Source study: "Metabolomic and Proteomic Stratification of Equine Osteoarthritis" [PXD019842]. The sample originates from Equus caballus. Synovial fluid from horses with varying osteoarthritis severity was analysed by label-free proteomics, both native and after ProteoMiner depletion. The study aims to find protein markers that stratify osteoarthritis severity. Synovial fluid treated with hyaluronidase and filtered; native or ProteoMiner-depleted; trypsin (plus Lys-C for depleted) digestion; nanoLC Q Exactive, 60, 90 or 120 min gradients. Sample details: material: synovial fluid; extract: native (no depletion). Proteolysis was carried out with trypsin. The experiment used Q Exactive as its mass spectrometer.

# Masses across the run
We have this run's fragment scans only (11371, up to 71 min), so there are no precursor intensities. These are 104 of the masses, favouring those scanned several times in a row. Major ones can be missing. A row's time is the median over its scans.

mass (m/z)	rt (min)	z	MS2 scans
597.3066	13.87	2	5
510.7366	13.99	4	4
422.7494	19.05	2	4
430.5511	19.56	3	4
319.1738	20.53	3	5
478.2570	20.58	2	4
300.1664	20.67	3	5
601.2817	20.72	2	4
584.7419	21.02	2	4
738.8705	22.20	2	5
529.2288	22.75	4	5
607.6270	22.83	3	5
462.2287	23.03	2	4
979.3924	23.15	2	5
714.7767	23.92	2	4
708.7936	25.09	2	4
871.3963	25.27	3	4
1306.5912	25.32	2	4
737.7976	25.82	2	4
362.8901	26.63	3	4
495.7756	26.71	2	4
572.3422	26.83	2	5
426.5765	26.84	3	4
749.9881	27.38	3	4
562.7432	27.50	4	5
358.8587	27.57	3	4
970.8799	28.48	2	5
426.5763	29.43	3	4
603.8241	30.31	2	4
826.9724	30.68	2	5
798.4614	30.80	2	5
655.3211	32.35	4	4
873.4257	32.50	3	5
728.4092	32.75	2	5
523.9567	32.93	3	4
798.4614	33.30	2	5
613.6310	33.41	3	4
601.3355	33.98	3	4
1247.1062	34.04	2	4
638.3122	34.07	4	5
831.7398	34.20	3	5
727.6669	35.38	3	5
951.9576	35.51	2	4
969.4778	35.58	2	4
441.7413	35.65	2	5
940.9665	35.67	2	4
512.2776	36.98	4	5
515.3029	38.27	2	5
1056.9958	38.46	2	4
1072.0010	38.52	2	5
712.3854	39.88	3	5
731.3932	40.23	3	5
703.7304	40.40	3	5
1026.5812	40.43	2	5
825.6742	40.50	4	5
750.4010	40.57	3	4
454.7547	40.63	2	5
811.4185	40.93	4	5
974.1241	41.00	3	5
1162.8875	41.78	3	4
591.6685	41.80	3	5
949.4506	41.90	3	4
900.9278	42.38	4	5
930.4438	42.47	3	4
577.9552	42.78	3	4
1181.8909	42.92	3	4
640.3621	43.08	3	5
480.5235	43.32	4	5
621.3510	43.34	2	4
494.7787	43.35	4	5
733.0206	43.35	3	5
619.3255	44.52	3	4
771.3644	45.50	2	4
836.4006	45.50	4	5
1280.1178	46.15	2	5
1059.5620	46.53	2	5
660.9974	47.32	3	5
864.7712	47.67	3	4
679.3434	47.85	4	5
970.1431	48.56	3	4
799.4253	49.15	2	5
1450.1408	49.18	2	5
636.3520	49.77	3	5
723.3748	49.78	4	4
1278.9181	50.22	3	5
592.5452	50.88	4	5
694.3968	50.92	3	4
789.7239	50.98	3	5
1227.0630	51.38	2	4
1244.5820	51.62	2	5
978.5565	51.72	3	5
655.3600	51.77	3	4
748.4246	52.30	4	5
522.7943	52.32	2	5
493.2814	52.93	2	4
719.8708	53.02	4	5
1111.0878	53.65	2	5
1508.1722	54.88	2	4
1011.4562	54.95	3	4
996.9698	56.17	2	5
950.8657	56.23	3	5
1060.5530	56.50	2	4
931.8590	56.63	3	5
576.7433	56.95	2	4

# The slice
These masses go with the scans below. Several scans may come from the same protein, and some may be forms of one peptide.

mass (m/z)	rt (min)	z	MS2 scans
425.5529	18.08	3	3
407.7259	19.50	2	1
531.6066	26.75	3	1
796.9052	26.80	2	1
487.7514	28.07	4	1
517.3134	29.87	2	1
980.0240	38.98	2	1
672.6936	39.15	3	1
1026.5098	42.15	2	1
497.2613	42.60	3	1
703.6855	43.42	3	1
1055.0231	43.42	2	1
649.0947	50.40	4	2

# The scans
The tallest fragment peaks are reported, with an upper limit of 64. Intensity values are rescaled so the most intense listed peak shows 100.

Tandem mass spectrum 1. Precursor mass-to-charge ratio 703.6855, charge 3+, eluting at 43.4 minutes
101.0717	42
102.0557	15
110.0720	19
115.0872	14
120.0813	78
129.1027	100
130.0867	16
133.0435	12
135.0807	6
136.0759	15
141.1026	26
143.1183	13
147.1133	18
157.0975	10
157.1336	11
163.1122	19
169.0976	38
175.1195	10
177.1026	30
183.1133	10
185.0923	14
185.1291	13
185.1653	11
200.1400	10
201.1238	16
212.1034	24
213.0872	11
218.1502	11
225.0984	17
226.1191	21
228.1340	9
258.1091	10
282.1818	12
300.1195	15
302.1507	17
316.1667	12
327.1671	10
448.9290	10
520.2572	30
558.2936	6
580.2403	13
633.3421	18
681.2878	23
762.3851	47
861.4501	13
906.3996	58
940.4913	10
Rank 1: (+57.02)-FPFALEVQTLPQTC(+57.02)EGSK
Assignment confidence: more likely than not, 70%
Marked peaks: 147.1133 = y1+ | 580.2403 = y5+ | 681.2878 = y6+ | 906.3996 = y8+ | 302.1507 = b2+ | 520.2572 = b4+ | 633.3421 = b5+ | 762.3851 = b6+ | 861.4501 = b7+ | 129.1027 = y1-H2O+ | 130.0867 = y1-NH3+ | 177.1026 = a1+ | 316.1667 = int(PFA) | 327.1671 = int(PQT) | 558.2936 = int(PFALE) | 101.0717 = Q immonium | 102.0557 = E immonium | 120.0813 = F immonium | 133.0435 = C(cam) immonium

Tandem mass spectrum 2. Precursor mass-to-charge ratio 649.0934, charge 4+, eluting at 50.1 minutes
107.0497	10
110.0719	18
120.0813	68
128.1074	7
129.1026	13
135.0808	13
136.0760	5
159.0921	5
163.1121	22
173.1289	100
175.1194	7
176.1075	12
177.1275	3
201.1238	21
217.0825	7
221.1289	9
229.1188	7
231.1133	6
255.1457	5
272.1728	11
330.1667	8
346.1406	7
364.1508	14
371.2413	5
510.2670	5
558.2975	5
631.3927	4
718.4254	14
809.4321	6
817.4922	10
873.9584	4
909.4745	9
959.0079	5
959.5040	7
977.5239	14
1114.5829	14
Rank 1: SLFTDLVAEKDLFHC(+57.02)VSFIVPR
Assignment confidence: almost certain, 99%
Marked peaks: 175.1194 = y1+ | 272.1728 = y2+ | 371.2413 = y3+ | 631.3927 = y5+ | 718.4254 = y6+ | 817.4922 = y7+ | 977.5239 = y8+ | 1114.5829 = y9+ | 809.4321 = y13++ | 873.9584 = y14++ | 909.4745 = y15++ | 959.0079 = y16++ | 201.1238 = b2+ | 255.1457 = y2-NH3+ | 173.1289 = a2+ | 217.0825 = int(TD) | 229.1188 = int(DL) | 330.1667 = int(TDL) | 346.1406 = int(FTD-H2O) | 364.1508 = int(FTD) | 110.0719 = H immonium | 120.0813 = F immonium | 959.5040 = y16++ iso1

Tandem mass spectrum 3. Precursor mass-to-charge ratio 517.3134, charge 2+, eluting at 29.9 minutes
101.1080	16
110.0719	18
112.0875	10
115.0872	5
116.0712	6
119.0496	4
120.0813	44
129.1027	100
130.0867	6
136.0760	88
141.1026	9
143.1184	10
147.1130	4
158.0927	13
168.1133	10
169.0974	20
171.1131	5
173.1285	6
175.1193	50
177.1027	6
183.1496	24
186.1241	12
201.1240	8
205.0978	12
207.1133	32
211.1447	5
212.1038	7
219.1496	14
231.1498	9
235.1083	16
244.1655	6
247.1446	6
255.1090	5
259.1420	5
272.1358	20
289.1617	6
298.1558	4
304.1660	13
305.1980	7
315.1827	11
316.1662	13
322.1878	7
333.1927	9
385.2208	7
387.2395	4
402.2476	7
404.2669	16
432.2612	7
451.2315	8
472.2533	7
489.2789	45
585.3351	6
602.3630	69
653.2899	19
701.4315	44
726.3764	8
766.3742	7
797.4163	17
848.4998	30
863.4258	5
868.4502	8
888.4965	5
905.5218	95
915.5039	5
Rank 1: KGFVLSLNR
Assignment confidence: almost certain, 99%
Marked peaks: 175.1193 = y1+ | 289.1617 = y2+ | 402.2476 = y3+ | 489.2789 = y4+ | 602.3630 = y5+ | 701.4315 = y6+ | 848.4998 = y7+ | 905.5218 = y8+ | 186.1241 = b2+ | 333.1927 = b3+ | 432.2612 = b4+ | 158.0927 = y1-NH3+ | 272.1358 = y2-NH3+ | 385.2208 = y3-NH3+ | 472.2533 = y4-NH3+ | 585.3351 = y5-NH3+ | 888.4965 = y8-NH3+ | 168.1133 = b2-H2O+ | 169.0974 = b2-NH3+ | 315.1827 = b3-H2O+ | 316.1662 = b3-NH3+ | 101.1080 = a1+ | 305.1980 = a3+ | 404.2669 = a4+ | 173.1285 = int(LS-CO) | 177.1027 = int(GF-CO) | 201.1240 = int(LS) | 205.0978 = int(GF) | 219.1496 = int(FV-CO) | 247.1446 = int(FV) | 304.1660 = int(GFV) | 112.0875 = R-NH3 immonium | 120.0813 = F immonium

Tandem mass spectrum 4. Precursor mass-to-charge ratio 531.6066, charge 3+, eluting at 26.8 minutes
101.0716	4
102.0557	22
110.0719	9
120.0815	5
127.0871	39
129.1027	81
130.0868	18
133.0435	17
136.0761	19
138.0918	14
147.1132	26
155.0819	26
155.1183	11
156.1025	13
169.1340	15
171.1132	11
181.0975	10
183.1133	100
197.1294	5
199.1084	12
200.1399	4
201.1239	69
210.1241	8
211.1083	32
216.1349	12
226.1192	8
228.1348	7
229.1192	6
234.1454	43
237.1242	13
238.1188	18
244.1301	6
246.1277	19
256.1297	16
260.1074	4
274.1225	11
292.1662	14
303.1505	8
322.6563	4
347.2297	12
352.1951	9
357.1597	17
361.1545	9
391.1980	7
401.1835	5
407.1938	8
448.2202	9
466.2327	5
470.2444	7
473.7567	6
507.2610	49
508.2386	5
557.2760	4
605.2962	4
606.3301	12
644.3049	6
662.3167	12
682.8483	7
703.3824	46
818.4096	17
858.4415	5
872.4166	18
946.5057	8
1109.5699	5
Rank 1: EVGPTYKDPVC(+57.02)LSK
Assignment confidence: almost certain, 99%
Marked peaks: 147.1132 = y1+ | 234.1454 = y2+ | 347.2297 = y3+ | 507.2610 = y4+ | 606.3301 = y5+ | 703.3824 = y6+ | 352.1951 = y6++ | 818.4096 = y7+ | 946.5057 = y8+ | 473.7567 = y8++ | 1109.5699 = y9+ | 682.8483 = y12++ | 229.1192 = b2+ | 129.1027 = y1-H2O+ | 130.0868 = y1-NH3+ | 216.1349 = y2-H2O+ | 211.1083 = b2-H2O+ | 466.2327 = b5-H2O+ | 872.4166 = b8-H2O+ | 102.0557 = a1+ | 201.1239 = a2+ | 127.0871 = int(GP-CO) | 155.0819 = int(GP) | 169.1340 = int(PV-CO) | 171.1132 = int(PT-CO) | 181.0975 = int(PT-H2O) | 197.1294 = int(PV) | 199.1084 = int(PT) | 238.1188 = int(GPT-H2O) | 244.1301 = int(KD) | 246.1277 = int(C(+57.02)L-CO) | 256.1297 = int(GPT) | 260.1074 = int(VC(+57.02)) | 274.1225 = int(C(+57.02)L) | 292.1662 = int(YK) | 357.1597 = int(PVC(+57.02)) | 361.1545 = int(C(+57.02)LS) | 407.1938 = int(YKD) | 470.2444 = int(PVC(+57.02)L) | 508.2386 = int(TYKD) | 557.2760 = int(PVC(+57.02)LS) | 605.2962 = int(PTYKD) | 133.0435 = C(cam) immonium | 136.0761 = Y immonium

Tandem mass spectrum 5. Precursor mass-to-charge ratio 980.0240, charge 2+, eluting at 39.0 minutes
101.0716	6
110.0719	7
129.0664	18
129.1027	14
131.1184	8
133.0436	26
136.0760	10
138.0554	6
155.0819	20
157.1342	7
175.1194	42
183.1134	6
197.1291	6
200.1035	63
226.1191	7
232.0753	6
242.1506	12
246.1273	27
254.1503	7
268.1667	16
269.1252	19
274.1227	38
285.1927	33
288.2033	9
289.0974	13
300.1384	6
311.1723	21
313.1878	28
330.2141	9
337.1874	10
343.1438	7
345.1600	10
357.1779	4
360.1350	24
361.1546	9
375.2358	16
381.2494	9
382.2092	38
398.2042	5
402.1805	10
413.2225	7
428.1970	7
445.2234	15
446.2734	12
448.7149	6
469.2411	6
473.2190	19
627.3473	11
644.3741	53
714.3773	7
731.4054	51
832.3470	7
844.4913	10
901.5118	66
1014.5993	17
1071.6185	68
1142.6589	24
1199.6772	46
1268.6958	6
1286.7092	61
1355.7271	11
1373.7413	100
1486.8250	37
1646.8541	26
Rank 1: AGALC(+57.02)LSSGAGLGLSPTASLR
Assignment confidence: almost certain, 99%
Marked peaks: 175.1194 = y1+ | 288.2033 = y2+ | 375.2358 = y3+ | 446.2734 = y4+ | 644.3741 = y6+ | 731.4054 = y7+ | 844.4913 = y8+ | 901.5118 = y9+ | 1014.5993 = y10+ | 1071.6185 = y11+ | 1142.6589 = y12+ | 1199.6772 = y13+ | 1286.7092 = y14+ | 1373.7413 = y15+ | 1486.8250 = y16+ | 1646.8541 = y17+ | 129.0664 = b2+ | 200.1035 = b3+ | 313.1878 = b4+ | 473.2190 = b5+ | 627.3473 = y6-NH3+ | 714.3773 = y7-NH3+ | 1268.6958 = y14-H2O+ | 1355.7271 = y15-H2O+ | 101.0716 = a2+ | 285.1927 = a4+ | 445.2234 = a5+ | 242.1506 = int(GAL) | 246.1273 = int(LC(+57.02)-CO) | 274.1227 = int(LC(+57.02)) | 343.1438 = int(C(+57.02)LS-H2O) | 345.1600 = int(ALC(+57.02)) | 357.1779 = int(SPTA) | 361.1546 = int(C(+57.02)LS) | 402.1805 = int(GALC(+57.02)) | 133.0436 = C(cam) immonium

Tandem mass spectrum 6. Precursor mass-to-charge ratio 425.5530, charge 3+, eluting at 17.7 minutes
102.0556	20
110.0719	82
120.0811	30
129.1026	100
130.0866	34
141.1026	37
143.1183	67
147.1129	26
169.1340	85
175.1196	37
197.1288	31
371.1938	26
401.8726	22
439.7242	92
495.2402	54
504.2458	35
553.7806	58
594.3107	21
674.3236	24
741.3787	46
Rank 1: APVEHFH(+57.02)QPR
Assignment confidence: more likely than not, 70%
Marked peaks: 175.1196 = y1+ | 594.3107 = y4+ | 741.3787 = y5+ | 371.1938 = y5++ | 439.7242 = y6++ | 504.2458 = y7++ | 553.7806 = y8++ | 401.8726 = y9+++ | 495.2402 = y7-H2O++ | 141.1026 = a2+ | 169.1340 = int(PV-CO) | 197.1288 = int(PV) | 102.0556 = E immonium | 110.0719 = H immonium | 120.0811 = F immonium

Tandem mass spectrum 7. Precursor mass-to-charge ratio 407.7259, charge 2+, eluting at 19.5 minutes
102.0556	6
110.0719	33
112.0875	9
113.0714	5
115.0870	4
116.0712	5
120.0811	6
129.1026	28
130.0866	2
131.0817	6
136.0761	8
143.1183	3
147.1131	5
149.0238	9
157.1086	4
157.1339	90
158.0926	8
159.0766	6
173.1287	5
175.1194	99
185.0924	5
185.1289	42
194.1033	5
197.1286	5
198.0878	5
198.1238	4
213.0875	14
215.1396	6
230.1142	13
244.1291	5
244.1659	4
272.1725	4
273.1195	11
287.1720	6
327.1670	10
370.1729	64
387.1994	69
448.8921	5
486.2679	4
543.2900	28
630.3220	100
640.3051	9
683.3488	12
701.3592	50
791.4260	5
Rank 1: LASSPSPR
Assignment confidence: more likely than not, 75%
Could also be: LAGTEAPR [less likely, 20%]
Marked peaks, taking the likeliest candidate: 175.1194 = y1+ | 272.1725 = y2+ | 543.2900 = y5+ | 630.3220 = y6+ | 701.3592 = y7+ | 185.1289 = b2+ | 157.1086 = y1-H2O+ | 158.0926 = y1-NH3+ | 683.3488 = y7-H2O+ | 157.1339 = a2+ | 244.1659 = a3+ | 131.0817 = int(AS-CO) | 159.0766 = int(AS) | 185.0924 = int(SP) | 112.0875 = R-NH3 immonium

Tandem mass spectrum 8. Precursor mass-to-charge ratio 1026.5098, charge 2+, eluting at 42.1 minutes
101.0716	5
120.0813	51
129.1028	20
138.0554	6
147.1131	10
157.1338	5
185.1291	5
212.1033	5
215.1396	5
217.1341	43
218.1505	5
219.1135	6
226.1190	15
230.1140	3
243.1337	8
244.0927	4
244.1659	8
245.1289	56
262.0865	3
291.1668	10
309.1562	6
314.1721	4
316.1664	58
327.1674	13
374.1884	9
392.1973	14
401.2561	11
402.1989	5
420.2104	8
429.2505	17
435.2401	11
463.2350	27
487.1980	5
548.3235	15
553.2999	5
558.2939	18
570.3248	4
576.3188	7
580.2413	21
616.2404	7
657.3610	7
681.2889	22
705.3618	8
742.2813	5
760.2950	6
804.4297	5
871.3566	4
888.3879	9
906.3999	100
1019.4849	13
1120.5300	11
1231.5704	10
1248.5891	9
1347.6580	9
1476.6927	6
Rank 1: FPFALEVQTLPQTC(+57.02)EGSK
Assignment confidence: almost certain, 99%
Marked peaks: 147.1131 = y1+ | 291.1668 = y3+ | 420.2104 = y4+ | 580.2413 = y5+ | 681.2889 = y6+ | 906.3999 = y8+ | 1019.4849 = y9+ | 1120.5300 = y10+ | 1248.5891 = y11+ | 1347.6580 = y12+ | 1476.6927 = y13+ | 245.1289 = b2+ | 392.1973 = b3+ | 463.2350 = b4+ | 576.3188 = b5+ | 705.3618 = b6+ | 804.4297 = b7+ | 129.1028 = y1-H2O+ | 402.1989 = y4-H2O+ | 888.3879 = y8-H2O+ | 1231.5704 = y11-NH3+ | 374.1884 = b3-H2O+ | 217.1341 = a2+ | 435.2401 = a4+ | 548.3235 = a5+ | 157.1338 = int(AL-CO) | 185.1291 = int(AL) | 212.1033 = int(QT-H2O) | 215.1396 = int(TL) | 219.1135 = int(FA) | 226.1190 = int(PQ) | 230.1140 = int(QT) | 243.1337 = int(LE) | 262.0865 = int(TC(+57.02)) | 309.1562 = int(PQT-H2O) | 314.1721 = int(ALE) | 316.1664 = int(PFA) | 327.1674 = int(PQT) | 429.2505 = int(PFAL) | 487.1980 = int(PQTC(+57.02)) | 558.2939 = int(PFALE) | 616.2404 = int(PQTC(+57.02)E) | 657.3610 = int(PFALEV) | 101.0716 = Q immonium | 120.0813 = F immonium

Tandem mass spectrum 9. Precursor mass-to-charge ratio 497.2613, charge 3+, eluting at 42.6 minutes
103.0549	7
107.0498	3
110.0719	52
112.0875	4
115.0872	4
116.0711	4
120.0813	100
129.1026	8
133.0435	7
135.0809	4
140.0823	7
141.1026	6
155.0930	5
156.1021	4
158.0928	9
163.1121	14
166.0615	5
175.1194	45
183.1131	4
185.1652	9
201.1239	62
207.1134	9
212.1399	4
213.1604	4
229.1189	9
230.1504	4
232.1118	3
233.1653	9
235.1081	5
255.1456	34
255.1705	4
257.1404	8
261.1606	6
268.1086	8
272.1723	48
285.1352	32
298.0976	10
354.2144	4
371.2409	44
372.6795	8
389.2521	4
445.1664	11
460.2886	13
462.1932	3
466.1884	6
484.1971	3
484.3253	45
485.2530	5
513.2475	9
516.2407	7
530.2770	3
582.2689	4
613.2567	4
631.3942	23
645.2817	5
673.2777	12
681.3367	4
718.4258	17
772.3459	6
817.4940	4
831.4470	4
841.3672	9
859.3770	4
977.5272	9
Compared with scan 2, this peptide measures about 1103.58 Da lighter. Shared peaks include scan 2's y1+, y2+, y3+, y5+, y6+, y7+ and y8+.
Rank 1: DLFHC(+57.02)VSFIVPR
Assignment confidence: almost certain, 99%
Marked peaks: 175.1194 = y1+ | 272.1723 = y2+ | 371.2409 = y3+ | 484.3253 = y4+ | 631.3942 = y5+ | 718.4258 = y6+ | 817.4940 = y7+ | 977.5272 = y8+ | 229.1189 = b2+ | 513.2475 = b4+ | 673.2777 = b5+ | 772.3459 = b6+ | 859.3770 = b7+ | 158.0928 = y1-NH3+ | 255.1456 = y2-NH3+ | 354.2144 = y3-NH3+ | 841.3672 = b7-H2O+ | 201.1239 = a2+ | 485.2530 = a4+ | 645.2817 = a5+ | 185.1652 = int(IV-CO) | 207.1134 = int(SF-CO) | 213.1604 = int(IV) | 233.1653 = int(LF-CO) | 235.1081 = int(SF) | 257.1404 = int(FH-CO) | 261.1606 = int(LF) | 285.1352 = int(FH) | 298.0976 = int(HC(+57.02)) | 445.1664 = int(FHC(+57.02)) | 484.1971 = int(HC(+57.02)VS) | 110.0719 = H immonium | 112.0875 = R-NH3 immonium | 120.0813 = F immonium | 133.0435 = C(cam) immonium

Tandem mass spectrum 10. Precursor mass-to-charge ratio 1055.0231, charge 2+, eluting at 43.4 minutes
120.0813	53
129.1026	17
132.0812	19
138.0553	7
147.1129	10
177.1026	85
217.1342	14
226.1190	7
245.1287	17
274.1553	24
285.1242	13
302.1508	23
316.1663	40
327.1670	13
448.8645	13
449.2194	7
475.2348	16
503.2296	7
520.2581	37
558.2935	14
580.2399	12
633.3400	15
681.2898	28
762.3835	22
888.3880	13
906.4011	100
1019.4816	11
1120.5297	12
Compared with scan 8, this peptide measures about 57.03 Da heavier. Shared peaks include that scan's y1+, y5+, y6+, y8+, y9+ and y10+. Moved by the same mass: that scan's b2+ to 302.1508, b3+ to 449.2194, b4+ to 520.2581, b5+ to 633.3400, b6+ to 762.3835.
Rank 1: (+57.02)-FPFALEVQTLPQTC(+57.02)EGSK
Assignment confidence: more likely than not, 70%
Marked peaks: 147.1129 = y1+ | 580.2399 = y5+ | 681.2898 = y6+ | 906.4011 = y8+ | 1019.4816 = y9+ | 1120.5297 = y10+ | 302.1508 = b2+ | 449.2194 = b3+ | 520.2581 = b4+ | 633.3400 = b5+ | 762.3835 = b6+ | 129.1026 = y1-H2O+ | 888.3880 = y8-H2O+ | 177.1026 = a1+ | 274.1553 = a2+ | 217.1342 = int(PF-CO) | 226.1190 = int(PQ) | 245.1287 = int(PF) | 316.1663 = int(PFA) | 327.1670 = int(PQT) | 558.2935 = int(PFALE) | 120.0813 = F immonium

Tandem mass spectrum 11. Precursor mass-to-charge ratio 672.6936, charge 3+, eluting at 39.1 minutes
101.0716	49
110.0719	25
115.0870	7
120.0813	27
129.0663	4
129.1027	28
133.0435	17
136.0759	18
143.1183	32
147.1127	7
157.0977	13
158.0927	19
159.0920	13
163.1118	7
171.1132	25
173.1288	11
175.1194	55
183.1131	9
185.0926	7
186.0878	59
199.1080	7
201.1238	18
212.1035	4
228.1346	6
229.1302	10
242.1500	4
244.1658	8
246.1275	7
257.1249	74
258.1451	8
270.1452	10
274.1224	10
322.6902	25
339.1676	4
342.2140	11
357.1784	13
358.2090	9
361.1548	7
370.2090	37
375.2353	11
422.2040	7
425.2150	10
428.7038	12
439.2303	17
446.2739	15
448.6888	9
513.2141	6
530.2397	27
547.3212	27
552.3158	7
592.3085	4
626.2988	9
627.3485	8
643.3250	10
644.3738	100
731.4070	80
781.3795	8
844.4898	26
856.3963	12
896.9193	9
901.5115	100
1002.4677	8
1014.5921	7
Relative to scan 5, the neutral mass is about 57.03 Da heavier. The peaks in common include that scan's y1+, y3+, y4+, y6+, y7+, y8+, y9+ and y10+. Shifted by that mass: that scan's b2+ to 186.0878, b3+ to 257.1249, b4+ to 370.2090, b5+ to 530.2397.
Rank 1: (+57.02)-AGALC(+57.02)LSSGAGLGLSPTASLR
Assignment confidence: highly likely, 90%
Marked peaks: 175.1194 = y1+ | 375.2353 = y3+ | 446.2739 = y4+ | 547.3212 = y5+ | 644.3738 = y6+ | 322.6902 = y6++ | 731.4070 = y7+ | 844.4898 = y8+ | 901.5115 = y9+ | 1014.5921 = y10+ | 129.0663 = b1+ | 186.0878 = b2+ | 257.1249 = b3+ | 370.2090 = b4+ | 530.2397 = b5+ | 643.3250 = b6+ | 1002.4677 = b11+ | 358.2090 = y3-NH3+ | 627.3485 = y6-NH3+ | 856.3963 = b9-H2O+ | 101.0716 = a1+ | 158.0927 = a2+ | 229.1302 = a3+ | 342.2140 = a4+ | 143.1183 = int(GL-CO) | 157.0977 = int(SP-CO) | 171.1132 = int(GL) | 173.1288 = int(LS-CO) | 183.1131 = int(LS-H2O) | 185.0926 = int(SP) | 199.1080 = int(PT) | 201.1238 = int(LS) | 228.1346 = int(GLG) | 242.1500 = int(GAL) | 246.1275 = int(LC(+57.02)-CO) | 258.1451 = int(GLS) | 270.1452 = int(PTA) | 274.1224 = int(LC(+57.02)) | 357.1784 = int(SPTA) | 361.1548 = int(C(+57.02)LS) | 133.0435 = C(cam) immonium

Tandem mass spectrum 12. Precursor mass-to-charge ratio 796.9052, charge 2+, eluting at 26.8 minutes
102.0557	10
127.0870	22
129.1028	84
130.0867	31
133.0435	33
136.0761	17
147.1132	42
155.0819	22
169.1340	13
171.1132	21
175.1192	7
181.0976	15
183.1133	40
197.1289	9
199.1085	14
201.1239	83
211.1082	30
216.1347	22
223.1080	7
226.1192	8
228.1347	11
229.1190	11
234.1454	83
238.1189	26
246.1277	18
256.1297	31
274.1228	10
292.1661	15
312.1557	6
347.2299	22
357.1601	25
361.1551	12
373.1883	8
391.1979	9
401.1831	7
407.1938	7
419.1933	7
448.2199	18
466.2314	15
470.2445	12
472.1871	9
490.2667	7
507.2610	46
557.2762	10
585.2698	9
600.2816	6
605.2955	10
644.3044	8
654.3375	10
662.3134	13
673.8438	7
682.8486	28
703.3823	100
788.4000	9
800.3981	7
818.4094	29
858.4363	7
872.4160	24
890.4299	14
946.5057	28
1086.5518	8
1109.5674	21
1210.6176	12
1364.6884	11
Same neutral mass as scan 4, at another charge and at about the same time. Recurring here: that scan's y2+, y3+, y4+, y6+, y7+, y8+, y9+ and y12++.
Rank 1: EVGPTYKDPVC(+57.02)LSK
Assignment confidence: almost certain, 99%
Marked peaks: 147.1132 = y1+ | 234.1454 = y2+ | 347.2299 = y3+ | 507.2610 = y4+ | 703.3823 = y6+ | 818.4094 = y7+ | 946.5057 = y8+ | 1109.5674 = y9+ | 1210.6176 = y10+ | 654.3375 = y11++ | 1364.6884 = y12+ | 682.8486 = y12++ | 229.1190 = b2+ | 890.4299 = b8+ | 1086.5518 = b10+ | 129.1028 = y1-H2O+ | 130.0867 = y1-NH3+ | 216.1347 = y2-H2O+ | 800.3981 = y7-H2O+ | 673.8438 = y12-H2O++ | 211.1082 = b2-H2O+ | 466.2314 = b5-H2O+ | 872.4160 = b8-H2O+ | 102.0557 = a1+ | 201.1239 = a2+ | 127.0870 = int(GP-CO) | 155.0819 = int(GP) | 169.1340 = int(PV-CO) | 171.1132 = int(PT-CO) | 181.0976 = int(PT-H2O) | 197.1289 = int(PV) | 199.1085 = int(PT) | 238.1189 = int(GPT-H2O) | 246.1277 = int(C(+57.02)L-CO) | 256.1297 = int(GPT) | 274.1228 = int(C(+57.02)L) | 292.1661 = int(YK) | 312.1557 = int(DPV) | 357.1601 = int(PVC(+57.02)) | 361.1551 = int(C(+57.02)LS) | 373.1883 = int(VC(+57.02)L) | 407.1938 = int(YKD) | 419.1933 = int(GPTY) | 470.2445 = int(PVC(+57.02)L) | 472.1871 = int(DPVC(+57.02)) | 490.2667 = int(PTYK) | 557.2762 = int(PVC(+57.02)LS) | 605.2955 = int(PTYKD) | 133.0435 = C(cam) immonium | 136.0761 = Y immonium

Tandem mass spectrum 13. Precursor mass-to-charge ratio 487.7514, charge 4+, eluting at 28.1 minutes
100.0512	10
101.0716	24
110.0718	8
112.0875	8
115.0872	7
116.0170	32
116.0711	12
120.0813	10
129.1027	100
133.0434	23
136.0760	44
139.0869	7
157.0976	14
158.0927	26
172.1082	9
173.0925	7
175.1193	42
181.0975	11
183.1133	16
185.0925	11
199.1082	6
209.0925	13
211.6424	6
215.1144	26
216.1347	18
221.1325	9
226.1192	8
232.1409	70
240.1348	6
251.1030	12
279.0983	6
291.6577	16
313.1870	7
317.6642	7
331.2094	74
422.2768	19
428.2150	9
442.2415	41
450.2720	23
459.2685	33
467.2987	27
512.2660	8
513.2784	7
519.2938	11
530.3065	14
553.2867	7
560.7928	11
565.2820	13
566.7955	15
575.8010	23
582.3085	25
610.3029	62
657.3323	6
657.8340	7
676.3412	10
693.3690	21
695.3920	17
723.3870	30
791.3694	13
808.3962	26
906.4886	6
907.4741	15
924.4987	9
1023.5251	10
Rank 1: KDHRDNLEFFLSN(+0.98)VGR
Assignment confidence: less likely, 15%
Could also be: KDHRDNLEFFLSNVGR at M+1 [less likely, 10%]; KDHRDN(+0.98)LEFFLSNVGR [less likely, 5%]
Marked peaks, taking the likeliest candidate: 175.1193 = y1+ | 232.1409 = y2+ | 331.2094 = y3+ | 158.0927 = y1-NH3+ | 215.1144 = y2-NH3+ | 226.1192 = b2-H2O+ | 216.1347 = a2+ | 110.0718 = H immonium | 112.0875 = R-NH3 immonium | 120.0813 = F immonium

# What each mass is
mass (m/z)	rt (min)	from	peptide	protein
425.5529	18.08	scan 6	APVEHFH(+57.02)QPR (uncertain)	A2M, if the peptide is right
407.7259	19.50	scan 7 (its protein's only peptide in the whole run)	LASSPSPR (uncertain)	TUBA4A, if the peptide is right (rests on one peptide)
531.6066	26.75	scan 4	EVGPTYKDPVC(+57.02)LSK	Ceruloplasmin (F6PQ46)
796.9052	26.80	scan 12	EVGPTYKDPVC(+57.02)LSK	Ceruloplasmin (F6PQ46)
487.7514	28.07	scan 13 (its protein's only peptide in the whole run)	KDHRDNLEFFLSN(+0.98)VGR (only a guess)	FASN, if the peptide is right (rests on one peptide)
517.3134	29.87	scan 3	KGFVLSLNR	FETUB
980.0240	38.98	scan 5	AGALC(+57.02)LSSGAGLGLSPTASLR	A2M
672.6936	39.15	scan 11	(+57.02)-AGALC(+57.02)LSSGAGLGLSPTASLR	A2M
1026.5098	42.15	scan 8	FPFALEVQTLPQTC(+57.02)EGSK	A2M
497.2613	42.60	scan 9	DLFHC(+57.02)VSFIVPR	A2M
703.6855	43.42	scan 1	(+57.02)-FPFALEVQTLPQTC(+57.02)EGSK (uncertain)	A2M, if the peptide is right
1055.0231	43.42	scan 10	(+57.02)-FPFALEVQTLPQTC(+57.02)EGSK (uncertain)	A2M, if the peptide is right
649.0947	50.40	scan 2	SLFTDLVAEKDLFHC(+57.02)VSFIVPR	A2M

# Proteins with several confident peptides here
- Scans 2, 5, 8, 9 and 11: 4 peptides of Alpha-2-macroglobulin (A2M, F6RI47). These scans cover residues 72-93, 770-790 and 1341-1358 of its 1476 residues. Scans 1, 6 and 10 may belong here too.